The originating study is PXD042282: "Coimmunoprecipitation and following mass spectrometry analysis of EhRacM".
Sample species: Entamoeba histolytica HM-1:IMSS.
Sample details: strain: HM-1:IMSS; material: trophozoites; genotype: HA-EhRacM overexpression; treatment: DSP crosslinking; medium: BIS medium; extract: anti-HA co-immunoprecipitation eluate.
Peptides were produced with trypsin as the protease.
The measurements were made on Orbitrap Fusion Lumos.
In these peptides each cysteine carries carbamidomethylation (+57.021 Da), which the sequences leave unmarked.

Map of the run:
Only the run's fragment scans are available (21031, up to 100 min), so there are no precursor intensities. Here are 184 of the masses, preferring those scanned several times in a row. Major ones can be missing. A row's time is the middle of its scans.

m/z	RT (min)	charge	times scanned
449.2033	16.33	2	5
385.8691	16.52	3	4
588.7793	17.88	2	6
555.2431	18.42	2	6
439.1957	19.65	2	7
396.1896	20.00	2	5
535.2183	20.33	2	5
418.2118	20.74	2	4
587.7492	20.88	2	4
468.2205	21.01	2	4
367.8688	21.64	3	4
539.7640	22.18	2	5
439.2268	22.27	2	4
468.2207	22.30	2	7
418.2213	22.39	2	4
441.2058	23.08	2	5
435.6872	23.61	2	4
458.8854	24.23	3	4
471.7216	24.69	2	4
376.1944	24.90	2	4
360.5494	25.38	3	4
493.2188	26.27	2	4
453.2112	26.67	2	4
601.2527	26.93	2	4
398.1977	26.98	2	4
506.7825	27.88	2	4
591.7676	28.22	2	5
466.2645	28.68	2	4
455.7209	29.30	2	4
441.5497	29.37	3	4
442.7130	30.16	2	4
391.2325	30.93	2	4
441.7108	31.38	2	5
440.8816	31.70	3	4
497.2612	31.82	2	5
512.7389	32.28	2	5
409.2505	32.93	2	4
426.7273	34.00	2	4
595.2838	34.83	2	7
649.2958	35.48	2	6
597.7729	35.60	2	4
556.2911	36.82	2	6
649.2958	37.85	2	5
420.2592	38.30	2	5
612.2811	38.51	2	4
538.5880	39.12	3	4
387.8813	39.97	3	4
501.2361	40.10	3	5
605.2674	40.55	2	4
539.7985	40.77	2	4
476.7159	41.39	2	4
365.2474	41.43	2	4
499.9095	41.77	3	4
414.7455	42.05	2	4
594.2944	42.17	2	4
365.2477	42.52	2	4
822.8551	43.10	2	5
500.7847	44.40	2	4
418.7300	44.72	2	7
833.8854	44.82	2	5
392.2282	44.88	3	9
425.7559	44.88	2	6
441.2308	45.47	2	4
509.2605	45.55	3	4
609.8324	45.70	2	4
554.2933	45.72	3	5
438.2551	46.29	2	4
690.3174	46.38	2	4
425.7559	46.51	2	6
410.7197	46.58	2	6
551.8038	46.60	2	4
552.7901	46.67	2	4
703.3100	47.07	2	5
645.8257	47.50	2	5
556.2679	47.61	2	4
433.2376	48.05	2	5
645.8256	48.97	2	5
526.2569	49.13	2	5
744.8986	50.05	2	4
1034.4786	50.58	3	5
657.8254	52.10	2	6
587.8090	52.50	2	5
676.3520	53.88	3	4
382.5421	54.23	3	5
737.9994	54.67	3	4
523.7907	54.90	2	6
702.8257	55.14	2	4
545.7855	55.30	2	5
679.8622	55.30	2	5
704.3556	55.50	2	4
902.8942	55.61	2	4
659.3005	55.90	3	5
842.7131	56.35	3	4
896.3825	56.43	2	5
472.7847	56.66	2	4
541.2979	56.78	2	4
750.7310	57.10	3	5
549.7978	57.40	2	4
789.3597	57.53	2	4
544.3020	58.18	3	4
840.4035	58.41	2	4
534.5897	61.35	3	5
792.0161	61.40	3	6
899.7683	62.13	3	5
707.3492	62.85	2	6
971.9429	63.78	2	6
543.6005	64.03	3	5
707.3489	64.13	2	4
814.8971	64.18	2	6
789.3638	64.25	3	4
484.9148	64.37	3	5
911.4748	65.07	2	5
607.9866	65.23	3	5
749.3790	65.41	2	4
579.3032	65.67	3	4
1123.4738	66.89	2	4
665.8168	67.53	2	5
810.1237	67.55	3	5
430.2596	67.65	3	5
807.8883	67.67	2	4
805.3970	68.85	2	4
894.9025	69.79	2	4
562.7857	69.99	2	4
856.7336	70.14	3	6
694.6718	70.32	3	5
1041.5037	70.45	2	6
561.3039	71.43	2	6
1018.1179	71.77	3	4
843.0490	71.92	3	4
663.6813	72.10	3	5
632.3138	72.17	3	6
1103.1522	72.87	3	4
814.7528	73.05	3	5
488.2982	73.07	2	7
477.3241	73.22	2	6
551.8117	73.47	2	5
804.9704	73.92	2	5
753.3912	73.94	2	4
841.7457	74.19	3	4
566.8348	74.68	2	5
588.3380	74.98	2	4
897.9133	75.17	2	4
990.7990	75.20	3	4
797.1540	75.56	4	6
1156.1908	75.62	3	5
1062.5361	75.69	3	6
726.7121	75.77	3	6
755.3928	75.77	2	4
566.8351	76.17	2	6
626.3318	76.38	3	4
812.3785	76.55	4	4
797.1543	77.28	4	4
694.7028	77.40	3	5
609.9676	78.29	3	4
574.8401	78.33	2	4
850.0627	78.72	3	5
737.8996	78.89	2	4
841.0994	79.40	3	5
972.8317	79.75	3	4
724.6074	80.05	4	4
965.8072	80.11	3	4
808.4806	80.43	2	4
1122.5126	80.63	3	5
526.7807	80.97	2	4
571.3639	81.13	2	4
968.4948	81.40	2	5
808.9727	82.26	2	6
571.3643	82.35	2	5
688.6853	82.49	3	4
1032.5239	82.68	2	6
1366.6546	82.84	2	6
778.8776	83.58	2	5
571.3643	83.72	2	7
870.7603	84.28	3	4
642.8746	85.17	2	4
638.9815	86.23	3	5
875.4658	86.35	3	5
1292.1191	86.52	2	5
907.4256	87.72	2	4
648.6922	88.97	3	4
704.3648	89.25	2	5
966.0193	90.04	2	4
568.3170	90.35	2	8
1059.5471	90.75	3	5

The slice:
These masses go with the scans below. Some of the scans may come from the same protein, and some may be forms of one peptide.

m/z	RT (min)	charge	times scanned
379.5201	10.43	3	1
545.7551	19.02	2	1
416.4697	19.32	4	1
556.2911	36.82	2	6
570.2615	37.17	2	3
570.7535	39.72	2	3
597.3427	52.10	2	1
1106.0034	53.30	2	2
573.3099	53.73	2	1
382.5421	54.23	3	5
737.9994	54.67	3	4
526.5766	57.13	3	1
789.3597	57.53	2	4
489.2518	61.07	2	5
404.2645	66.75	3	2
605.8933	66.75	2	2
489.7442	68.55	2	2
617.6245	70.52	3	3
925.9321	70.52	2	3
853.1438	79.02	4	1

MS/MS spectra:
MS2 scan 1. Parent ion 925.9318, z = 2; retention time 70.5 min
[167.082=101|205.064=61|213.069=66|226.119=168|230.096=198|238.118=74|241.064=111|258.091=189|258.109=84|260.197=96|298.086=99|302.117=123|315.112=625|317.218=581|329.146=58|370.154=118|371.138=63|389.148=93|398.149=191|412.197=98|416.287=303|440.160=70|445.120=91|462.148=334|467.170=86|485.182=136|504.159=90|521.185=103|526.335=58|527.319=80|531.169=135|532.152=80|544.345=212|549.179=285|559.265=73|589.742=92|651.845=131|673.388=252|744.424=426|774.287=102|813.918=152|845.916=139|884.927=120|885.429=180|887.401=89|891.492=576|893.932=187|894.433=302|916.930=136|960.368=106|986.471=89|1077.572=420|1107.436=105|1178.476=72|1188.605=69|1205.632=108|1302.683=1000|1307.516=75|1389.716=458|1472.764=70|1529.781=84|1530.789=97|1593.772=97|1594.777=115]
Peak assignments: y2 +IK = 260.20, y3 +G = 317.22, y4 +V = 416.29, y5 +Q = 544.35, y6 +E = 673.39, y7 +A = 744.42, y8 +F = 891.49, y9 +W = 1077.57, y10 +Q = 1205.63, y11 +P = 1302.68, y11 2+ = 651.85, y12 +S = 1389.72, y14 +GM[+15.9949] = 1593.77, y15 2+ +P = 845.92, b2 +CP = 258.09, b3 +G = 315.11, b4 +M[+15.9949] = 462.15, b5 +S = 549.18, b7 +PQ = 774.29, b8 +W = 960.37, b9 +F = 1107.44, b10 +A = 1178.48, b11 +E = 1307.52, y5-NH3 = 527.32, y10-NH3 = 1188.61, y14-CH4SO = 1529.78, y15-CH4SO 2+ = 813.92, b4-CH4SO = 398.15, b5-CH4SO = 485.18, b5-H2O = 531.17, a2 = 230.10, a5 = 521.19, precursor-CH4SO 2+ = 893.93, precursor-H2O 2+ = 916.93, internal GM[+15.9949] = 205.06, internal PQ = 226.12, internal EQ = 258.11, internal PGM[+15.9949] = 302.12, internal AEQ = 329.15, internal PGM[+15.9949]S = 389.15, internal PQW = 412.20, internal PQWF = 559.27, precursor-CH4SO 2+ M+1 = 894.43, y14-CH4SO M+1 = 1530.79, y14 M+1 = 1594.78
Rank 1: CPGM[+15.9949]SPQWFAEQVGIK
Estimated confidence: 99%
From: Aldehyde-alcohol dehydrogenase 2 (ADH2, Q24803)

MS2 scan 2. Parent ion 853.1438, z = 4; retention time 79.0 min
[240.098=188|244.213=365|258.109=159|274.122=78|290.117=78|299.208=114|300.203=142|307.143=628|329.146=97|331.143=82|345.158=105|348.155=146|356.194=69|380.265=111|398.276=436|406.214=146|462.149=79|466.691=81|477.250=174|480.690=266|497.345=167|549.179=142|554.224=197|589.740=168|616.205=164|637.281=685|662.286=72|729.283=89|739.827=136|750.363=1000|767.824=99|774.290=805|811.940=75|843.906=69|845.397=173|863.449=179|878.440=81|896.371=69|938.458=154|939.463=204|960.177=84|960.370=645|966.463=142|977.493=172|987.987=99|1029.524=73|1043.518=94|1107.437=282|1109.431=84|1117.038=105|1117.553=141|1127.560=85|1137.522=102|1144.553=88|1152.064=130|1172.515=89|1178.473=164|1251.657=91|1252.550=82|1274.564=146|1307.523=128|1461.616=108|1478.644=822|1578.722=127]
Compared with scan 1, the neutral mass is about 1558.70 Da heavier. The peaks in common include scan 1's b4, b5, b7, b8, b9, b10 and b11.
Peak assignments: y2 +CK = 307.14, y3 +V = 406.21, y4 +A = 477.25, y5 +C = 637.28, y6 +I = 750.36, y7 +I = 863.45, y8 +N = 977.49, y9 +C = 1137.52, y10 +D = 1252.55, y12 +PE = 1478.64, y12 2+ = 739.83, y16 2+ = 938.46, y17 2+ +V = 987.99, y20 2+ +AEQ = 1152.06, b4 = 462.15, b5 +S = 549.18, b7 +PQ = 774.29, b8 +W = 960.37, b9 +F = 1107.44, b10 +A = 1178.47, b11 +E = 1307.52, b17 2+ = 966.46, y2-NH3 = 290.12, y12-NH3 = 1461.62, y18-NH3 2+ = 1043.52, b8-CH4SO = 896.37, internal EQ-H2O = 240.10, internal EQ = 258.11, internal IC = 274.12, internal GIK = 299.21, internal AEQ = 329.15, internal CAV = 331.14, internal ICA = 345.16, internal FAE = 348.16, internal VGIK = 398.28, internal PEDCN = 616.21, internal PEDCNI = 729.28
Rank 1: CPGM[+15.9949]SPQWFAEQVGIKVPEDCNIICAVCK
Estimated confidence: 95%
Other candidates: PCGM[+15.9949]SPQWFAEQVGIKVPEDCNIICAVCK - 5%
Two adjacent residues could be the other way round.
From: Aldehyde-alcohol dehydrogenase 2 (ADH2, Q24803)

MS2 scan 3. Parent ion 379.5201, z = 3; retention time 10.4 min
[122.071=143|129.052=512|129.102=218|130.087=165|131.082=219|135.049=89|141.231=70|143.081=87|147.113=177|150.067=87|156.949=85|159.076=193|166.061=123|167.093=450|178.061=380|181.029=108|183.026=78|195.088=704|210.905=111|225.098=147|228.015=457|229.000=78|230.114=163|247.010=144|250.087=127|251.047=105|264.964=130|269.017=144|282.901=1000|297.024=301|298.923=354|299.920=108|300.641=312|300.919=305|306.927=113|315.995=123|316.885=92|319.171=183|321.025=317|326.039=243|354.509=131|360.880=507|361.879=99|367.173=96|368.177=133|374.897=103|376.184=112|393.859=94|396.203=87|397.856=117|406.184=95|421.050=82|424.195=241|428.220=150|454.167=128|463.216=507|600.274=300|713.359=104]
Peak assignments: y1 +K = 147.11, y3 +ND = 376.18, y4 +S = 463.22, y5 +H = 600.27, y5 2+ = 300.64, y6 +I = 713.36, y8 2+ +AA = 428.22, b2 +GH = 195.09, b5 +SAA = 424.20, y1-H2O = 129.10, y1-NH3 = 130.09, b5-H2O = 406.18, a2 = 167.09, a5 = 396.20, internal SAA = 230.11, internal HSAA = 367.17, internal HSND = 454.17
Rank 1: GHSAAIHSNDK
Estimated confidence: 99%
From: Aldehyde-alcohol dehydrogenase 2 (ADH2, Q24803)

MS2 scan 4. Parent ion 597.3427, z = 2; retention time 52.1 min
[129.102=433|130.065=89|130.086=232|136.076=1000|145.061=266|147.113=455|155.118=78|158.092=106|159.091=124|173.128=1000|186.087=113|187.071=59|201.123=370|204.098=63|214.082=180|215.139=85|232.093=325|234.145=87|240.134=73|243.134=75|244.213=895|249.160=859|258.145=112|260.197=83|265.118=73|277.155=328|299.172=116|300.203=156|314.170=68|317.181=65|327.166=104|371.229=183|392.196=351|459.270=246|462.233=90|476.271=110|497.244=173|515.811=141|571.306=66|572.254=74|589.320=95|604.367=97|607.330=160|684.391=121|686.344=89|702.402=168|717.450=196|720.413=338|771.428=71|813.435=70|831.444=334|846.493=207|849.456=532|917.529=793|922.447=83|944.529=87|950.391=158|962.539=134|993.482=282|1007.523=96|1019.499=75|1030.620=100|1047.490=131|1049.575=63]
Peak assignments: y1 +K = 147.11, y2 +S = 234.15, y4 +EL = 476.27, y5 +K = 604.37, y6 +L = 717.45, y7 +E = 846.49, y8 +A = 917.53, y8 2+ = 459.27, y9 +L = 1030.62, y9 2+ = 515.81, b2 +YL = 277.16, y1-H2O = 129.10, y1-NH3 = 130.09, a2 = 249.16, internal LAE = 314.17, internal ELK = 371.23, imm(Y) = 136.08
Rank 1: YLAELKELSK
Estimated confidence: 99%
From: Aldehyde-alcohol dehydrogenase 2 (ADH2, Q24803)

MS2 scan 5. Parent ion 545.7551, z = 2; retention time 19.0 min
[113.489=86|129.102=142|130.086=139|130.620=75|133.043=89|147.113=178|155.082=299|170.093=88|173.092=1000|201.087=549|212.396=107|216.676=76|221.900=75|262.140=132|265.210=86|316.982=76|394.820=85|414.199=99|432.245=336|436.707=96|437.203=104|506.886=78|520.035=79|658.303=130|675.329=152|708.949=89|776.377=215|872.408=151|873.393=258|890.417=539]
Peak assignments: y1 +K = 147.11, y2 +D = 262.14, y4 +GI = 432.25, y6 +QD = 675.33, y7 +T = 776.38, y8 +N = 890.42, b2 +AE = 201.09, y1-H2O = 129.10, y1-NH3 = 130.09, y6-NH3 = 658.30, y8-H2O = 872.41, y8-NH3 = 873.39, y8-H2O 2+ = 436.71, y8-NH3 2+ = 437.20, a2 = 173.09, internal QDGI = 414.20
Rank 1: AENTQDGIDK
Estimated confidence: 99%
From: Aldehyde-alcohol dehydrogenase 2 (ADH2, Q24803)

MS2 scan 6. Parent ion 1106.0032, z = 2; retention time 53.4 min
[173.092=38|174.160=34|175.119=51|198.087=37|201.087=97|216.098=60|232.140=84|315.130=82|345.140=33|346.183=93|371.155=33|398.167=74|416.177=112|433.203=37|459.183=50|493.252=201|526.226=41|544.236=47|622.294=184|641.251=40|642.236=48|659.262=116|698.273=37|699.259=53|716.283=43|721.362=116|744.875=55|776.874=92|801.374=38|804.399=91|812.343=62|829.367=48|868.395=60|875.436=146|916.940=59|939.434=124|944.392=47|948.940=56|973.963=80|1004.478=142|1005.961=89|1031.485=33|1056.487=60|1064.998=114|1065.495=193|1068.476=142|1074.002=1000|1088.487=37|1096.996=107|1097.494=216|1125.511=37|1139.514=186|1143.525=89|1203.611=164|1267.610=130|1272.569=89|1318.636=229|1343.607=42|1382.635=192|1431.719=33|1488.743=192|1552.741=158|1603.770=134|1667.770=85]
Relative to scan 5, this peptide measures about 1120.50 Da heavier. The peaks in common include scan 5's b2. Moved by the same mass: that scan's y1 to 1267.61 (y11 here), y2 to 1382.64 (y12 here), y4 to 1552.74 (y14 here).
Peak assignments: y1 +R = 175.12, y2 +G = 232.14, y3 +N = 346.18, y4 +F = 493.25, y5 +E = 622.29, y6 +V = 721.36, y7 +M[+15.9949] = 868.40, y8 +A = 939.43, y9 +E = 1068.48, y10 +A = 1139.51, y11 +K = 1267.61, y12 +D = 1382.64, y14 +GI = 1552.74, y14 2+ = 776.87, y15 +D = 1667.77, y17 2+ +TQ = 948.94, y18 2+ +N = 1005.96, b2 +AE = 201.09, b3 +N = 315.13, b4 +T = 416.18, b5 +Q = 544.24, b6 +D = 659.26, b7 +G = 716.28, b8 +I = 829.37, b9 +D = 944.39, b11 +KA = 1143.53, b12 +E = 1272.57, b13 +A = 1343.61, y7-CH4SO = 804.40, y8-CH4SO = 875.44, y9-CH4SO = 1004.48, y11-CH4SO = 1203.61, y12-CH4SO = 1318.64, y13-CH4SO = 1431.72, y14-CH4SO = 1488.74, y14-CH4SO 2+ = 744.88, y15-CH4SO = 1603.77, y17-CH4SO 2+ = 916.94, y18-CH4SO 2+ = 973.96, b4-H2O = 398.17, b5-H2O = 526.23, b6-H2O = 641.25, b6-NH3 = 642.24, b7-H2O = 698.27, b7-NH3 = 699.26, b8-NH3 = 812.34, b11-H2O = 1125.51, a2 = 173.09, a8 = 801.37, precursor-CH4SO 2+ = 1074.00, precursor-H2O 2+ = 1097.00, precursor-NH3 2+ = 1097.49, internal NT-H2O = 198.09, internal NT = 216.10, internal ENT = 345.14, internal NTQD = 459.18
Rank 1: AENTQDGIDKAEAM[+15.9949]VEFNGR
Estimated confidence: 99%
From: Aldehyde-alcohol dehydrogenase 2 (ADH2, Q24803)

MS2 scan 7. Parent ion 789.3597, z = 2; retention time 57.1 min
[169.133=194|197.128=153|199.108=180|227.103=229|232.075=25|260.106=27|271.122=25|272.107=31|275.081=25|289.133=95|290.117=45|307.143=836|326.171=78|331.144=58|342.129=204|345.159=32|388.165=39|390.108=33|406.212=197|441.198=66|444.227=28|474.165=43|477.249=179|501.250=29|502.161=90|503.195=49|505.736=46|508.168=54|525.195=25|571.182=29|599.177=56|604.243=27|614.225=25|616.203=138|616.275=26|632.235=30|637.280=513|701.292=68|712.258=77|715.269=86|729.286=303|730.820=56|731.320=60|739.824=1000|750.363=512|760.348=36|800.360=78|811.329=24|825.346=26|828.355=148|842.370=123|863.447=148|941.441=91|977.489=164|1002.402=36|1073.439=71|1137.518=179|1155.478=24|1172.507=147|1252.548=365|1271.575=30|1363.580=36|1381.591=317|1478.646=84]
Compared with scan 2, this peptide measures about 1831.84 Da lighter. Recurring here: that scan's y5, y6, y7, y8, y9, y10, y12 and y12 2+.
Peak assignments: y2 +CK = 307.14, y3 +V = 406.21, y4 +A = 477.25, y5 +C = 637.28, y6 +I = 750.36, y7 +I = 863.45, y8 +N = 977.49, y9 +C = 1137.52, y10 +D = 1252.55, y11 +E = 1381.59, y12 +P = 1478.65, y12 2+ = 739.82, b2 +VP = 197.13, b3 +E = 326.17, b4 +D = 441.20, b6 +CN = 715.27, b7 +I = 828.36, b8 +I = 941.44, b10 +CA = 1172.51, b11 +V = 1271.58, y2-H2O = 289.13, y2-NH3 = 290.12, y11-H2O = 1363.58, y12-H2O 2+ = 730.82, b7-NH3 = 811.33, b10-NH3 = 1155.48, a2 = 169.13, a7 = 800.36, internal PE-CO = 199.11, internal PE = 227.10, internal CA = 232.08, internal VC = 260.11, internal CN = 275.08, internal CAV = 331.14, internal PED = 342.13, internal ICA = 345.16, internal CNI = 388.17, internal DCN = 390.11, internal ICAV = 444.23, internal CNII = 501.25, internal PEDC = 502.16, internal DCNI = 503.20, internal PEDCN = 616.20, internal PEDCNI = 729.29, y12-H2O 2+ M+1 = 731.32
Rank 1: VPEDCNIICAVCK
Estimated confidence: 99%
From: Aldehyde-alcohol dehydrogenase 2 (ADH2, Q24803)

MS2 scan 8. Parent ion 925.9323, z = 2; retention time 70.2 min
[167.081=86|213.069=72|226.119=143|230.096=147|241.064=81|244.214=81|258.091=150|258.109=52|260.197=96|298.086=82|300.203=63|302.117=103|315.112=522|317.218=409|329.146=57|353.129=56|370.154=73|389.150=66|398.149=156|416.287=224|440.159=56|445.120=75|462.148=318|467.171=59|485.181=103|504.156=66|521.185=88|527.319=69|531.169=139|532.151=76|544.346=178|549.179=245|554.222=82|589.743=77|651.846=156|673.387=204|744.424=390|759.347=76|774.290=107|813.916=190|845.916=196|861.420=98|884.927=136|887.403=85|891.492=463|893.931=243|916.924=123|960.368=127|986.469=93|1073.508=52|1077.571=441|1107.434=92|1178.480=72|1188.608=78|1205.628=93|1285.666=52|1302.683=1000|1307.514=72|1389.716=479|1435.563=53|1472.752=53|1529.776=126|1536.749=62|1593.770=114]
The same precursor as scan 1 and at about the same time. Shared peaks include scan 1's y8, y9, y10, y11, y11 2+, y12, y14 and y15 2+.
Peak assignments: y2 +IK = 260.20, y3 +G = 317.22, y4 +V = 416.29, y5 +Q = 544.35, y6 +E = 673.39, y7 +A = 744.42, y8 +F = 891.49, y9 +W = 1077.57, y10 +Q = 1205.63, y11 +P = 1302.68, y11 2+ = 651.85, y12 +S = 1389.72, y13 +M[+15.9949] = 1536.75, y14 +G = 1593.77, y15 2+ +P = 845.92, b2 +CP = 258.09, b3 +G = 315.11, b4 +M[+15.9949] = 462.15, b5 +S = 549.18, b7 +PQ = 774.29, b8 +W = 960.37, b9 +F = 1107.43, b10 +A = 1178.48, b11 +E = 1307.51, b12 +Q = 1435.56, y5-NH3 = 527.32, y10-NH3 = 1188.61, y11-NH3 = 1285.67, y13-CH4SO = 1472.75, y14-CH4SO = 1529.78, y15-CH4SO 2+ = 813.92, b4-CH4SO = 398.15, b5-CH4SO = 485.18, b5-H2O = 531.17, a2 = 230.10, a5 = 521.19, precursor-CH4SO 2+ = 893.93, precursor-H2O 2+ = 916.92, internal PQ = 226.12, internal EQ = 258.11, internal PGM[+15.9949] = 302.12, internal AEQ = 329.15, internal PGM[+15.9949]S = 389.15, internal PQWFAE = 759.35
Rank 1: CPGM[+15.9949]SPQWFAEQVGIK
Estimated confidence: 99%
From: Aldehyde-alcohol dehydrogenase 2 (ADH2, Q24803)

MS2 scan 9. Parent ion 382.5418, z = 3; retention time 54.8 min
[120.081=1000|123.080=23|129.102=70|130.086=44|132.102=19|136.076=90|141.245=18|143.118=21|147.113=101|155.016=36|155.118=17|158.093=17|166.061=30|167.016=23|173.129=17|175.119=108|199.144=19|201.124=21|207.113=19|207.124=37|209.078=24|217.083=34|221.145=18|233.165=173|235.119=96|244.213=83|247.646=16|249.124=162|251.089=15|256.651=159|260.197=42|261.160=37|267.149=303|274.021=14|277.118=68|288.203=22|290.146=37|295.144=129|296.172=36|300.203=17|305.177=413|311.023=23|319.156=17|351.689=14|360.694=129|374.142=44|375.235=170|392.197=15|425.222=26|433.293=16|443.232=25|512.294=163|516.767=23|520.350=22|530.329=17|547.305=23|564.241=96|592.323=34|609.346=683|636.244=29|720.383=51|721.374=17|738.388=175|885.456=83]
Peak assignments: y1 +R = 175.12, y2 +I = 288.20, y3 +S = 375.24, y4 +H = 512.29, y4 2+ = 256.65, y5 +P = 609.35, y5 2+ = 305.18, y6 +E = 738.39, y7 +F = 885.46, y7 2+ = 443.23, y8 2+ +F = 516.77, b2 +IF = 261.16, y1-NH3 = 158.09, y4-H2O 2+ = 247.65, y5-NH3 = 592.32, y5-H2O 2+ = 296.17, y6-H2O = 720.38, y6-H2O 2+ = 360.69, a2 = 233.17, internal SI-CO = 173.13, internal SI = 201.12, internal PH-CO = 207.12, internal PH = 235.12, internal FE-CO = 249.12, internal FF-CO = 267.15, internal FE = 277.12, internal FF = 295.14, imm(F) = 120.08
Rank 1: IFFEPHSIR
Estimated confidence: 99%
From: Aldehyde-alcohol dehydrogenase 2 (ADH2, Q24803)

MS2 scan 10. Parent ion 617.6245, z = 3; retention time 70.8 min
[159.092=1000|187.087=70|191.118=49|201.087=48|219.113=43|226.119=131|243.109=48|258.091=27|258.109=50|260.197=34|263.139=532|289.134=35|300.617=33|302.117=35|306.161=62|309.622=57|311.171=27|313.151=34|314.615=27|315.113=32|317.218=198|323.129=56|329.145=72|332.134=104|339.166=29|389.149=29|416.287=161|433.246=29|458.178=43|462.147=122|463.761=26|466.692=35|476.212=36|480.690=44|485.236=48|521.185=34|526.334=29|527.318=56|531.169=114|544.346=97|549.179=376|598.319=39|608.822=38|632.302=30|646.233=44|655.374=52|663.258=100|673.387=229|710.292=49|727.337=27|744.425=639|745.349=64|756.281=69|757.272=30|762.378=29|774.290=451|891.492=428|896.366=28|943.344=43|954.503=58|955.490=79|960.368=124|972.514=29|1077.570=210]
Same neutral mass as scan 8, at another charge. Shared peaks include that scan's y2, y3, y4, y5, y6, y7, y8 and y9.
Peak assignments: y2 +IK = 260.20, y3 +G = 317.22, y4 +V = 416.29, y5 +Q = 544.35, y6 +E = 673.39, y7 +A = 744.43, y8 +F = 891.49, y9 +W = 1077.57, b2 +CP = 258.09, b3 +G = 315.11, b4 +M[+15.9949] = 462.15, b5 +S = 549.18, b6 +P = 646.23, b7 +Q = 774.29, b8 +W = 960.37, y5-NH3 = 527.32, y6-H2O = 655.37, b5-H2O = 531.17, b7-CH4SO = 710.29, b7-H2O = 756.28, b8-CH4SO = 896.37, b8-NH3 = 943.34, a5 = 521.19, internal FA-CO = 191.12, internal AE = 201.09, internal FA = 219.11, internal PQ = 226.12, internal EQ = 258.11, internal PGM[+15.9949] = 302.12, internal SPQ = 313.15, internal AEQ = 329.15, internal PGM[+15.9949]S = 389.15, internal FAEQ = 476.21, imm(W) = 159.09
Rank 1: CPGM[+15.9949]SPQWFAEQVGIK
Estimated confidence: 98%
From: Aldehyde-alcohol dehydrogenase 2 (ADH2, Q24803)

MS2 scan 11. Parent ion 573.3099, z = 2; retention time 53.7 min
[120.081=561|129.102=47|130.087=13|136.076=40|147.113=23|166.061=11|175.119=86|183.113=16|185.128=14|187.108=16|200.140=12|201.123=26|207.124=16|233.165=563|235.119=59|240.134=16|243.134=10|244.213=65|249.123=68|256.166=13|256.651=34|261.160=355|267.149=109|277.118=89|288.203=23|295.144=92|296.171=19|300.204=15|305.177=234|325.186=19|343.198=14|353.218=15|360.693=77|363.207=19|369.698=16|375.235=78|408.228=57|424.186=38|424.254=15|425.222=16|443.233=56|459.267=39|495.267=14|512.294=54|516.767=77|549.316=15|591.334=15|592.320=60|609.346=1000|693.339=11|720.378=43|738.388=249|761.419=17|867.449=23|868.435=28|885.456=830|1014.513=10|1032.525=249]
The same neutral mass as scan 9, in a different charge state. Recurring here: scan 9's y4, y4 2+, y5, y5 2+, y6, y7, y7 2+ and y8 2+.
Peak assignments: y1 +R = 175.12, y2 +I = 288.20, y3 +S = 375.24, y4 +H = 512.29, y4 2+ = 256.65, y5 +P = 609.35, y5 2+ = 305.18, y6 +E = 738.39, y6 2+ = 369.70, y7 +F = 885.46, y7 2+ = 443.23, y8 +F = 1032.53, y8 2+ = 516.77, b2 +IF = 261.16, b3 +F = 408.23, y4-NH3 = 495.27, y5-H2O = 591.33, y5-NH3 = 592.32, y5-H2O 2+ = 296.17, y6-H2O = 720.38, y6-H2O 2+ = 360.69, y7-H2O = 867.45, y7-NH3 = 868.44, y8-H2O = 1014.51, a2 = 233.17, internal SI-H2O = 183.11, internal SI = 201.12, internal PH-CO = 207.12, internal PH = 235.12, internal FE-CO = 249.12, internal FF-CO = 267.15, internal FE = 277.12, internal FF = 295.14, internal FFE = 424.19, imm(F) = 120.08
Rank 1: IFFEPHSIR
Estimated confidence: 99%
From: Aldehyde-alcohol dehydrogenase 2 (ADH2, Q24803)

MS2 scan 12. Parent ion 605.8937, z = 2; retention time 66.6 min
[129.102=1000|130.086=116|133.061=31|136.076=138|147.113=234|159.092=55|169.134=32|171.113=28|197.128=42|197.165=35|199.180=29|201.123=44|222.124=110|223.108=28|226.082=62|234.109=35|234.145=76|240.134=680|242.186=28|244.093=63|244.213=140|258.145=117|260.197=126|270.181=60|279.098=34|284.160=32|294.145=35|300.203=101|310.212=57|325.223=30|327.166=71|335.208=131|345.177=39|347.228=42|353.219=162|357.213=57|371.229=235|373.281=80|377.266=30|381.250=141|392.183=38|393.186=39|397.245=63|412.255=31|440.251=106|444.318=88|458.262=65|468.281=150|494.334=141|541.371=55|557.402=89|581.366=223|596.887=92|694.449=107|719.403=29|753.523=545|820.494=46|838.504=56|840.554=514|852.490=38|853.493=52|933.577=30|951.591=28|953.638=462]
Peak assignments: y1 +K = 147.11, y2 +L = 260.20, y3 +I = 373.28, y4 +A = 444.32, y5 +L = 557.40, y7 +PV = 753.52, y7 2+ = 377.27, y8 +S = 840.55, y9 +L = 953.64, y10 2+ +K = 541.37, b2 +EK = 258.15, b3 +L = 371.23, b4 +S = 458.26, b8 = 838.50, b9 +I = 951.59, y1-H2O = 129.10, y1-NH3 = 130.09, y2-H2O = 242.19, b2-H2O = 240.13, b3-H2O = 353.22, b4-H2O = 440.25, b8-H2O = 820.49, b9-H2O = 933.58, precursor-H2O 2+ = 596.89, internal PV-CO = 169.13, internal PV = 197.13, internal LS = 201.12, internal SPV = 284.16, internal PVL = 310.21, internal PVLA = 381.25, internal LSPV = 397.25, internal PVLAI = 494.33
Rank 1: EKLSPVLAILK
Estimated confidence: 99%
From: Aldehyde-alcohol dehydrogenase 2 (ADH2, Q24803)

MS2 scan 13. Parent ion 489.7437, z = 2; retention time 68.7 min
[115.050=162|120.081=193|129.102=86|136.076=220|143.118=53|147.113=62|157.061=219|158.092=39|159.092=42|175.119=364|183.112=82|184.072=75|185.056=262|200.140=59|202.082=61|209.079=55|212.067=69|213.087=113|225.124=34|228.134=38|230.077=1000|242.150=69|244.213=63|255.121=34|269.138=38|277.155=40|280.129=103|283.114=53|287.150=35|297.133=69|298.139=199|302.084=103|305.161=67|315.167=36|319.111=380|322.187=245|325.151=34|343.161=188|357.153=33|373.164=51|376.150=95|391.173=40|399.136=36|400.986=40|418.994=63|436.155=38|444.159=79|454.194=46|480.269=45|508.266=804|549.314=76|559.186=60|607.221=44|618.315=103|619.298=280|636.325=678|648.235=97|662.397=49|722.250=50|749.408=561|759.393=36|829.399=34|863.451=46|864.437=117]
Peak assignments: y1 +R = 175.12, y2 +F = 322.19, y3 +W = 508.27, y4 +Q = 636.33, y5 +L = 749.41, y6 +N[+0.9840] = 864.44, b2 +NN[+0.9840] = 230.08, b3 +L = 343.16, y1-NH3 = 158.09, y2-NH3 = 305.16, y4-H2O = 618.32, y4-NH3 = 619.30, b2-H2O = 212.07, b3-H2O = 325.15, b4-NH3 = 454.19, a2 = 202.08, a3 = 315.17, internal LQ = 242.15, imm(F) = 120.08, imm(W) = 159.09
Rank 1: NN[+0.9840]LQWFR
Estimated confidence: 80%
Other candidates: N[+0.9840]NLQWFR - 15%
Same sequence; the site is what is uncertain.
From: Aldehyde-alcohol dehydrogenase 2 (ADH2, Q24803)

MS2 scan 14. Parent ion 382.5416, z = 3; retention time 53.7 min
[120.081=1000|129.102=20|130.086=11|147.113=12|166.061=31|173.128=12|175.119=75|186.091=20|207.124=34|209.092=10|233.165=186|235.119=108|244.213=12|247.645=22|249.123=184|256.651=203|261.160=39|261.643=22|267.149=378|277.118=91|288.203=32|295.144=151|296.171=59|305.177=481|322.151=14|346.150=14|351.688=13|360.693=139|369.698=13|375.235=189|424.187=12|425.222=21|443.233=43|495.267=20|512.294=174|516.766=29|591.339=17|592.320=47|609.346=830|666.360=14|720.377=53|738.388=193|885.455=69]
The same precursor as scan 9. The peaks in common include that scan's y4, y4 2+, y5, y5 2+, y6, y7, y7 2+ and y8 2+.
Peak assignments: y1 +R = 175.12, y2 +I = 288.20, y3 +S = 375.24, y4 +H = 512.29, y4 2+ = 256.65, y5 +P = 609.35, y5 2+ = 305.18, y6 +E = 738.39, y6 2+ = 369.70, y7 +F = 885.46, y7 2+ = 443.23, y8 2+ +F = 516.77, b2 +IF = 261.16, y4-NH3 = 495.27, y4-H2O 2+ = 247.65, y5-H2O = 591.34, y5-NH3 = 592.32, y5-H2O 2+ = 296.17, y6-H2O = 720.38, y6-H2O 2+ = 360.69, a2 = 233.17, internal PH-CO = 207.12, internal PH = 235.12, internal FE-CO = 249.12, internal FF-CO = 267.15, internal FE = 277.12, internal FF = 295.14, internal PHS = 322.15, internal FFE = 424.19, imm(F) = 120.08
Rank 1: IFFEPHSIR
Estimated confidence: 99%
From: Aldehyde-alcohol dehydrogenase 2 (ADH2, Q24803)

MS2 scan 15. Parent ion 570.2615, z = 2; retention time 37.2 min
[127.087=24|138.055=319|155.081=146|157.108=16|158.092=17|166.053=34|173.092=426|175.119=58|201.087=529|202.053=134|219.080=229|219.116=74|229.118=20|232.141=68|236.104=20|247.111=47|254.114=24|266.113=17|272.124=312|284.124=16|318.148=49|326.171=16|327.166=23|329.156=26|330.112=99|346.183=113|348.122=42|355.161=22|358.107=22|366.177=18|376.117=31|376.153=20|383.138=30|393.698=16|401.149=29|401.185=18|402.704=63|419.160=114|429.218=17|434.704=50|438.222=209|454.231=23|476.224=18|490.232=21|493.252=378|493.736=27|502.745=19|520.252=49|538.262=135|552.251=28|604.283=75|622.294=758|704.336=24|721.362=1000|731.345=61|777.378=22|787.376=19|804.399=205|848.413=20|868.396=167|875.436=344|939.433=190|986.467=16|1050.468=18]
Compared with scan 6, this peptide measures about 1071.48 Da lighter. Shared peaks include that scan's y1, y2, y3, y4, y5, y6, y7 and y8. Shifted by that mass: scan 6's b13 to 272.12 (b3 here).
Peak assignments: y1 +R = 175.12, y2 +G = 232.14, y3 +N = 346.18, y4 +F = 493.25, y5 +E = 622.29, y6 +V = 721.36, y7 +M[+15.9949] = 868.40, y7 2+ = 434.70, y8 +A = 939.43, b2 +AE = 201.09, b3 +A = 272.12, b4 +M[+15.9949] = 419.16, y1-H2O = 157.11, y1-NH3 = 158.09, y3-NH3 = 329.16, y4-NH3 = 476.22, y5-H2O = 604.28, y6-NH3 = 704.34, y7-CH4SO = 804.40, y7-CH4SO 2+ = 402.70, y8-CH4SO = 875.44, y9-H2O = 1050.47, b3-H2O = 254.11, b4-CH4SO = 355.16, b4-H2O = 401.15, b5-CH4SO = 454.23, a2 = 173.09, precursor-CH4SO 2+ = 538.26, internal AM[+15.9949] = 219.08, internal M[+15.9949]V-CO = 219.12, internal VE = 229.12, internal M[+15.9949]V = 247.11, internal AM[+15.9949]V = 318.15, internal EAM[+15.9949]-H2O = 330.11, internal EAM[+15.9949] = 348.12, internal M[+15.9949]VE = 376.15, internal VEFN = 490.23
Rank 1: AEAM[+15.9949]VEFNGR
Estimated confidence: 99%
From: Aldehyde-alcohol dehydrogenase 2 (ADH2, Q24803)

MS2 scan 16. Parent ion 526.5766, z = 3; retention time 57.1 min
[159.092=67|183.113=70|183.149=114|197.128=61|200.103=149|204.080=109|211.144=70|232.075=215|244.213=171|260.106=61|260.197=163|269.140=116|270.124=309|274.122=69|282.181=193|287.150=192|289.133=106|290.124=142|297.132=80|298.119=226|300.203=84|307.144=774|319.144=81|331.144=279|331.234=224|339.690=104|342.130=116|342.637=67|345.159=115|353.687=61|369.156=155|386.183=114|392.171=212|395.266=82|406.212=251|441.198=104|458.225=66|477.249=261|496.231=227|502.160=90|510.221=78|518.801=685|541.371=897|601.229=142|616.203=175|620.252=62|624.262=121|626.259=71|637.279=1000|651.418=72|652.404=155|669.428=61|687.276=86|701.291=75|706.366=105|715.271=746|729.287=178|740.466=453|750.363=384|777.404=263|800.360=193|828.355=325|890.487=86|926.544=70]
Same neutral mass as scan 7, in a different charge state and at about the same time. Recurring here: that scan's b4, b6, b7, y2, y3, y4, y5 and y6.
Peak assignments: y2 +CK = 307.14, y3 +V = 406.21, y4 +A = 477.25, y5 +C = 637.28, y5 2+ = 319.14, y6 +I = 750.36, b2 +VP = 197.13, b4 +ED = 441.20, b5 +C = 601.23, b6 +N = 715.27, b7 +I = 828.36, y2-H2O = 289.13, y5-NH3 = 620.25, a6 = 687.28, a7 = 800.36, internal CAV = 331.14, internal PED = 342.13, internal ICA = 345.16, internal PEDC = 502.16, internal PEDCN = 616.20, internal PEDCNI = 729.29
Rank 1: VPEDCNIICAVCK
Estimated confidence: 99%
From: Aldehyde-alcohol dehydrogenase 2 (ADH2, Q24803)

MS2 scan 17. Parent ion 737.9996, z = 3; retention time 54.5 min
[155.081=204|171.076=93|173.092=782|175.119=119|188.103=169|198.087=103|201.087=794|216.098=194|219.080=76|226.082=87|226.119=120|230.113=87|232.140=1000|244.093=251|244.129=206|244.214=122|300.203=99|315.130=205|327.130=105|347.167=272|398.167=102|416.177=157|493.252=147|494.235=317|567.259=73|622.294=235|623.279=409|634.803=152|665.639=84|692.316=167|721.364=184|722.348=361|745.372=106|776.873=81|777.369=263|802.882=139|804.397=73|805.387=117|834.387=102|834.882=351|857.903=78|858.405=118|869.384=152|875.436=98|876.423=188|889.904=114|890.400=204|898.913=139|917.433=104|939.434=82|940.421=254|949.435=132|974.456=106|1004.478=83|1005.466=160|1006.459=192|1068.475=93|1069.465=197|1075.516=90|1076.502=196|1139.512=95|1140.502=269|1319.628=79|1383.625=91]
Relative to scan 6, this peptide measures about 0.99 Da heavier. The peaks in common include scan 6's b2, b3, b4, y1 and y2. Moved by the same mass: that scan's y3 to 347.17, y4 to 494.24, y5 to 623.28, y6 to 722.35, y7 to 869.38.
Peak assignments: y1 +R = 175.12, y2 +G = 232.14, y3 +N[+0.9840] = 347.17, y4 +F = 494.24, y5 +E = 623.28, y6 +V = 722.35, y7 +M[+15.9949] = 869.38, y8 +A = 940.42, y9 +E = 1069.47, y10 +A = 1140.50, y11 2+ +K = 634.80, y12 +D = 1383.63, y12 2+ = 692.32, y14 2+ +GI = 777.37, y15 2+ +D = 834.88, y16 2+ +Q = 898.91, y17 2+ +T = 949.44, y18 2+ +N = 1006.46, b2 +AE = 201.09, b3 +N = 315.13, b4 +T = 416.18, y7-CH4SO = 805.39, y8-CH4SO = 876.42, y9-CH4SO = 1005.47, y10-CH4SO = 1076.50, y12-CH4SO = 1319.63, y14-CH4SO 2+ = 745.37, y15-CH4SO 2+ = 802.88, y16-H2O 2+ = 889.90, y16-NH3 2+ = 890.40, y17-CH4SO 2+ = 917.43, y18-CH4SO 2+ = 974.46, b4-H2O = 398.17, a2 = 173.09, internal NT-CO = 188.10, internal NT-H2O = 198.09, internal NT = 216.10, internal AM[+15.9949] = 219.08, internal EN-H2O = 226.08, internal TQ = 230.11, internal EN = 244.09, internal DK = 244.13
Rank 1: AENTQDGIDKAEAM[+15.9949]VEFN[+0.9840]GR
Estimated confidence: 99%
From: Aldehyde-alcohol dehydrogenase 2 (ADH2, Q24803)

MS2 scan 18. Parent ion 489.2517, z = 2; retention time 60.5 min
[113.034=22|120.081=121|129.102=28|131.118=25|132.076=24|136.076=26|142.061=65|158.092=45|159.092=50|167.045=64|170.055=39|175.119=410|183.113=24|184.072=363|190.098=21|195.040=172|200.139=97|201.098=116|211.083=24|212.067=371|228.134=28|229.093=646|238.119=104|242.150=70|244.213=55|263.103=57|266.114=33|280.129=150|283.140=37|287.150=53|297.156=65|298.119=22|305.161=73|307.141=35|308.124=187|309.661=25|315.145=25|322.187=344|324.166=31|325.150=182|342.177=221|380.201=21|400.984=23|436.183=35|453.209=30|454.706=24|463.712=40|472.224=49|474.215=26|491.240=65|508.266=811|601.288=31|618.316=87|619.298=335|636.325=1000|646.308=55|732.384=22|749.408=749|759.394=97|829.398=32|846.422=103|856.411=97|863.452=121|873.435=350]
Peak assignments: y1 +R = 175.12, y2 +F = 322.19, y3 +W = 508.27, y4 +Q = 636.33, y5 +L = 749.41, y6 +N = 863.45, b2 +NN = 229.09, b3 +L = 342.18, y1-NH3 = 158.09, y2-NH3 = 305.16, y3-NH3 = 491.24, y4-H2O = 618.32, y4-NH3 = 619.30, y5-NH3 = 732.38, y6-NH3 = 846.42, b2-H2O = 211.08, b2-NH3 = 212.07, b3-H2O = 324.17, b3-NH3 = 325.15, b4-NH3 = 453.21, a2 = 201.10, internal NL-CO = 200.14, internal NL = 228.13, internal LQ = 242.15, internal QW-CO = 287.15, internal QW = 315.15, imm(F) = 120.08, imm(W) = 159.09
Rank 1: NNLQWFR
Estimated confidence: 99%
From: Aldehyde-alcohol dehydrogenase 2 (ADH2, Q24803)

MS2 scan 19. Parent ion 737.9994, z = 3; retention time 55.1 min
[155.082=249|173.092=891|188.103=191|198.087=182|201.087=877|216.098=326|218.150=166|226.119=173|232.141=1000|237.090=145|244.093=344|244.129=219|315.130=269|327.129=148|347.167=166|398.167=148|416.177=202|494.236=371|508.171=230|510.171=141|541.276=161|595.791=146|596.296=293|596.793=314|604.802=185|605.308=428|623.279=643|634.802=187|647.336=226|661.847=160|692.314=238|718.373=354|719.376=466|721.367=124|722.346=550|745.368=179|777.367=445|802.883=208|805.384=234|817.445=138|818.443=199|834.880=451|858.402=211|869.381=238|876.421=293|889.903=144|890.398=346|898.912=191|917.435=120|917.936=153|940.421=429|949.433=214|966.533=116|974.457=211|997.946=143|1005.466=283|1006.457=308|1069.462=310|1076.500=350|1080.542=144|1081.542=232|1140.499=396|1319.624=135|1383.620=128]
Same precursor as scan 17. Recurring here: scan 17's y11 2+, y12, y12 2+, y14 2+, y15 2+, y16 2+, y17 2+ and y18 2+.
Peak assignments: y2 +GR = 232.14, y3 +N[+0.9840] = 347.17, y4 +F = 494.24, y5 +E = 623.28, y6 +V = 722.35, y7 +M[+15.9949] = 869.38, y8 +A = 940.42, y9 +E = 1069.46, y10 +A = 1140.50, y11 2+ +K = 634.80, y12 +D = 1383.62, y12 2+ = 692.31, y14 2+ +GI = 777.37, y15 2+ +D = 834.88, y16 2+ +Q = 898.91, y17 2+ +T = 949.43, y18 2+ +N = 1006.46, b2 +AE = 201.09, b3 +N = 315.13, b4 +T = 416.18, y7-CH4SO = 805.38, y8-CH4SO = 876.42, y9-CH4SO = 1005.47, y10-CH4SO = 1076.50, y12-CH4SO = 1319.62, y14-CH4SO 2+ = 745.37, y15-CH4SO 2+ = 802.88, y16-H2O 2+ = 889.90, y16-NH3 2+ = 890.40, y17-CH4SO 2+ = 917.44, y18-CH4SO 2+ = 974.46, y18-NH3 2+ = 997.95, b4-H2O = 398.17, a2 = 173.09, internal NT-CO = 188.10, internal NT-H2O = 198.09, internal NT = 216.10, internal EN = 244.09, internal DK = 244.13, y17-CH4SO 2+ M+1 = 917.94
Rank 1: AENTQDGIDKAEAM[+15.9949]VEFN[+0.9840]GR
Estimated confidence: 99%
From: Aldehyde-alcohol dehydrogenase 2 (ADH2, Q24803)

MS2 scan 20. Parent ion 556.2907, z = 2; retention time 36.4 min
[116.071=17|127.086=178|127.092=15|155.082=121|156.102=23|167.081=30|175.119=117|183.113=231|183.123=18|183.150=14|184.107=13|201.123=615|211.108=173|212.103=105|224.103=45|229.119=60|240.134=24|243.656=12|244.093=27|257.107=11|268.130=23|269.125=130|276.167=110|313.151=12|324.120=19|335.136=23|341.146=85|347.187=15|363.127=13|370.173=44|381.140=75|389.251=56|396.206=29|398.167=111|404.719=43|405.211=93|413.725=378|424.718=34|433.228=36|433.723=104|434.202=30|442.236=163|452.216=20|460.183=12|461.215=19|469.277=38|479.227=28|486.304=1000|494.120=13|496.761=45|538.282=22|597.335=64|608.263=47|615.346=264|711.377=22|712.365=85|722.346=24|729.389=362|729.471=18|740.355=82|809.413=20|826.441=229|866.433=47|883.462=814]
Peak assignments: y1 +R = 175.12, y2 +T = 276.17, y3 +L = 389.25, y4 +P = 486.30, y5 +E = 615.35, y6 +N = 729.39, y7 +P = 826.44, y7 2+ = 413.73, y8 +G = 883.46, y8 2+ = 442.24, b2 +EV = 229.12, y4-NH3 = 469.28, y5-H2O = 597.34, y6-H2O = 711.38, y6-NH3 = 712.37, y7-NH3 = 809.41, y7-H2O 2+ = 404.72, y7-NH3 2+ = 405.21, y8-NH3 = 866.43, y8-H2O 2+ = 433.23, y8-NH3 2+ = 433.72, b2-H2O = 211.11, b3-H2O = 268.13, b5-H2O = 479.23, b6-H2O = 608.26, a2 = 201.12, internal GP-CO = 127.09, internal GP = 155.08, internal PN-CO = 184.11, internal PN = 212.10, internal NE = 244.09, internal GPN = 269.13, internal PNE = 341.15, internal GPNE = 398.17
Rank 1: EVGPNEPLTR
Estimated confidence: 99%
From: Aldehyde-alcohol dehydrogenase 2 (ADH2, Q24803)

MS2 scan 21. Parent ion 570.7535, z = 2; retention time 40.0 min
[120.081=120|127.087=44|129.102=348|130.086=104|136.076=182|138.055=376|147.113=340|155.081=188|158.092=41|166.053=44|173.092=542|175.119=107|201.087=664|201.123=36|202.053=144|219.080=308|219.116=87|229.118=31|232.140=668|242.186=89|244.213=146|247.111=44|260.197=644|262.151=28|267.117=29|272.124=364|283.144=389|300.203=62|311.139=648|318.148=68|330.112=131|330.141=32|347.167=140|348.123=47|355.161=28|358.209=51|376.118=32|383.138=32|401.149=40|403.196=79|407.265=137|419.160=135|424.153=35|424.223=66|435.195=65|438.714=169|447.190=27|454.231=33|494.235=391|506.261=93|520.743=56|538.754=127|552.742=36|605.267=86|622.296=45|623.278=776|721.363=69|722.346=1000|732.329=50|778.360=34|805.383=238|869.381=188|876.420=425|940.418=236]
Against scan 15, this peptide measures about 0.98 Da heavier. Shared peaks include scan 15's b2, b3, b4, y1 and y2. Moved by the same mass: that scan's y3 to 347.17, y4 to 494.24, y5 to 623.28, y6 to 722.35, y7 to 869.38.
Peak assignments: y1 +R = 175.12, y2 +G = 232.14, y3 +N[+0.9840] = 347.17, y4 +F = 494.24, y5 +E = 623.28, y6 +V = 722.35, y7 +M[+15.9949] = 869.38, y7 2+ = 435.20, y8 +A = 940.42, b2 +AE = 201.09, b3 +A = 272.12, b4 +M[+15.9949] = 419.16, y1-NH3 = 158.09, y3-NH3 = 330.14, y5-H2O = 605.27, y7-CH4SO = 805.38, y7-CH4SO 2+ = 403.20, y8-CH4SO = 876.42, b4-CH4SO = 355.16, b4-H2O = 401.15, b5-CH4SO = 454.23, a2 = 173.09, precursor-CH4SO 2+ = 538.75, internal VE-CO = 201.12, internal AM[+15.9949] = 219.08, internal M[+15.9949]V-CO = 219.12, internal VE = 229.12, internal M[+15.9949]V = 247.11, internal AM[+15.9949]V = 318.15, internal EAM[+15.9949]-H2O = 330.11, internal EAM[+15.9949] = 348.12, internal EAM[+15.9949]V = 447.19, imm(F) = 120.08
Rank 1: AEAM[+15.9949]VEFN[+0.9840]GR
Estimated confidence: 99%
From: Aldehyde-alcohol dehydrogenase 2 (ADH2, Q24803)

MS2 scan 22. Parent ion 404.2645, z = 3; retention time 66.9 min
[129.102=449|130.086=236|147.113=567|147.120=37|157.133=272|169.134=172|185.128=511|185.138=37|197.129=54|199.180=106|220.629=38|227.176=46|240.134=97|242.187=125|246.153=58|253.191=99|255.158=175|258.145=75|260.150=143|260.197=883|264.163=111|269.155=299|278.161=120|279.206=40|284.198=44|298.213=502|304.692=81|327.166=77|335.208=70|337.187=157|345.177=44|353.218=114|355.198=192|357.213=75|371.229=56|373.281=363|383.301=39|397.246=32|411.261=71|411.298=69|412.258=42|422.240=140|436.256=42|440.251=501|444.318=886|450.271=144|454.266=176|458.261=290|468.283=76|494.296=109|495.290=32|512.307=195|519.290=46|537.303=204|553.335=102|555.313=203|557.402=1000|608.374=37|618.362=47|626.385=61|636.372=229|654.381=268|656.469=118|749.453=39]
The same neutral mass as scan 12, in a different charge state and at about the same time. Recurring here: that scan's b2, b3, b4, y1, y2, y3, y4 and y5.
Peak assignments: y1 +K = 147.11, y2 +L = 260.20, y3 +I = 373.28, y4 +A = 444.32, y5 +L = 557.40, y5 2+ = 279.21, y6 +V = 656.47, b2 +EK = 258.15, b3 +L = 371.23, b4 +S = 458.26, b5 +P = 555.31, b5 2+ = 278.16, b6 +V = 654.38, y1-H2O = 129.10, y1-NH3 = 130.09, y2-H2O = 242.19, b2-H2O = 240.13, b3-H2O = 353.22, b4-H2O = 440.25, b4-H2O 2+ = 220.63, b5-H2O = 537.30, b5-H2O 2+ = 269.16, b6-H2O = 636.37, b7-H2O = 749.45, a6 = 626.39, internal LA-CO = 157.13, internal PV-CO = 169.13, internal LA = 185.13, internal PV = 197.13, internal IL-CO = 199.18, internal IL = 227.18, internal VLA = 284.20, internal LAI = 298.21, internal LSPV = 397.25, internal LAIL = 411.30
Rank 1: EKLSPVLAILK
Estimated confidence: 99%
From: Aldehyde-alcohol dehydrogenase 2 (ADH2, Q24803)

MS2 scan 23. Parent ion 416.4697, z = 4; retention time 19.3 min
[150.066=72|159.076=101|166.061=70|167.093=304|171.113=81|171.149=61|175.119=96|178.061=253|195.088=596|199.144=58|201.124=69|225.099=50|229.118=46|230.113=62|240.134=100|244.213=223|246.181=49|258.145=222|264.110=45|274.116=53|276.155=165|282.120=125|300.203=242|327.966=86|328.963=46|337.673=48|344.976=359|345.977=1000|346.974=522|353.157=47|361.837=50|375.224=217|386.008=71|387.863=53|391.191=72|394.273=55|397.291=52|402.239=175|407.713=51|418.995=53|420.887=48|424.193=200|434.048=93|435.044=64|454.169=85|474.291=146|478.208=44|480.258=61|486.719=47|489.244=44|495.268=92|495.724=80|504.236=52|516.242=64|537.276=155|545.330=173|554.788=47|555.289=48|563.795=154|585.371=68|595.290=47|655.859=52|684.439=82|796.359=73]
Against scan 3, the neutral mass is about 526.31 Da heavier. Recurring here: scan 3's b2 and b5. Moved by the same mass, divided by the ion's charge: scan 3's y5 2+ to 563.80 (y10 2+ here).
Peak assignments: y2 +EK = 276.16, y3 +V = 375.22, y4 +V = 474.29, y5 +A = 545.33, y9 2+ = 495.27, y10 2+ +H = 563.80, y12 2+ +AI = 655.86, b2 +GH = 195.09, b3 +S = 282.12, b4 +A = 353.16, b5 +A = 424.19, b6 +I = 537.28, b7 2+ +H = 337.67, b10 2+ +SND = 495.72, b12 2+ +KA = 595.29, y2-H2O = 258.15, y10-H2O 2+ = 554.79, y10-NH3 2+ = 555.29, b3-H2O = 264.11, b10-H2O 2+ = 486.72, a2 = 167.09, internal SAA = 230.11, internal HSND = 454.17
Rank 1: GHSAAIHSNDKAVVEK
Estimated confidence: 99%
From: Aldehyde-alcohol dehydrogenase 2 (ADH2, Q24803)

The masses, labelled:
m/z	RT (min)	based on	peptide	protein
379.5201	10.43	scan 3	GHSAAIHSNDK	ADH2
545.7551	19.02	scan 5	AENTQDGIDK	ADH2
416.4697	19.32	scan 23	GHSAAIHSNDKAVVEK	ADH2
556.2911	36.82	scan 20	EVGPNEPLTR	ADH2
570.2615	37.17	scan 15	AEAM[+15.9949]VEFNGR	ADH2
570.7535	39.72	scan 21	AEAM[+15.9949]VEFN[+0.9840]GR	ADH2
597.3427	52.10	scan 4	YLAELKELSK	ADH2
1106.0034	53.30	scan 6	AENTQDGIDKAEAM[+15.9949]VEFNGR	ADH2
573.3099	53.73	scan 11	IFFEPHSIR	ADH2
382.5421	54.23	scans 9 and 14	IFFEPHSIR	ADH2
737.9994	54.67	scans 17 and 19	AENTQDGIDKAEAM[+15.9949]VEFN[+0.9840]GR	ADH2
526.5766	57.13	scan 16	VPEDCNIICAVCK	ADH2
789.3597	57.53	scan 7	VPEDCNIICAVCK	ADH2
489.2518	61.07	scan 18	NNLQWFR	ADH2
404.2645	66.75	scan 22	EKLSPVLAILK	ADH2
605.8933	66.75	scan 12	EKLSPVLAILK	ADH2
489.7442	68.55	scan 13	NN[+0.9840]LQWFR (site uncertain)	ADH2
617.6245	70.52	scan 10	CPGM[+15.9949]SPQWFAEQVGIK	ADH2
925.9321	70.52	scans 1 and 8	CPGM[+15.9949]SPQWFAEQVGIK	ADH2
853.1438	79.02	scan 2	CPGM[+15.9949]SPQWFAEQVGIKVPEDCNIICAVCK	ADH2

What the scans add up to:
- Scans 1, 2, 3, 4, 5, 6, 7, 8, 9, 10, 11, 12, 13, 14, 15, 16, 17, 18, 19, 20, 21, 22 and 23: 13 peptides of Aldehyde-alcohol dehydrogenase 2 (ADH2, Q24803). These scans cover residues 311-396, 460-466 and 471-489 of its 870 residues.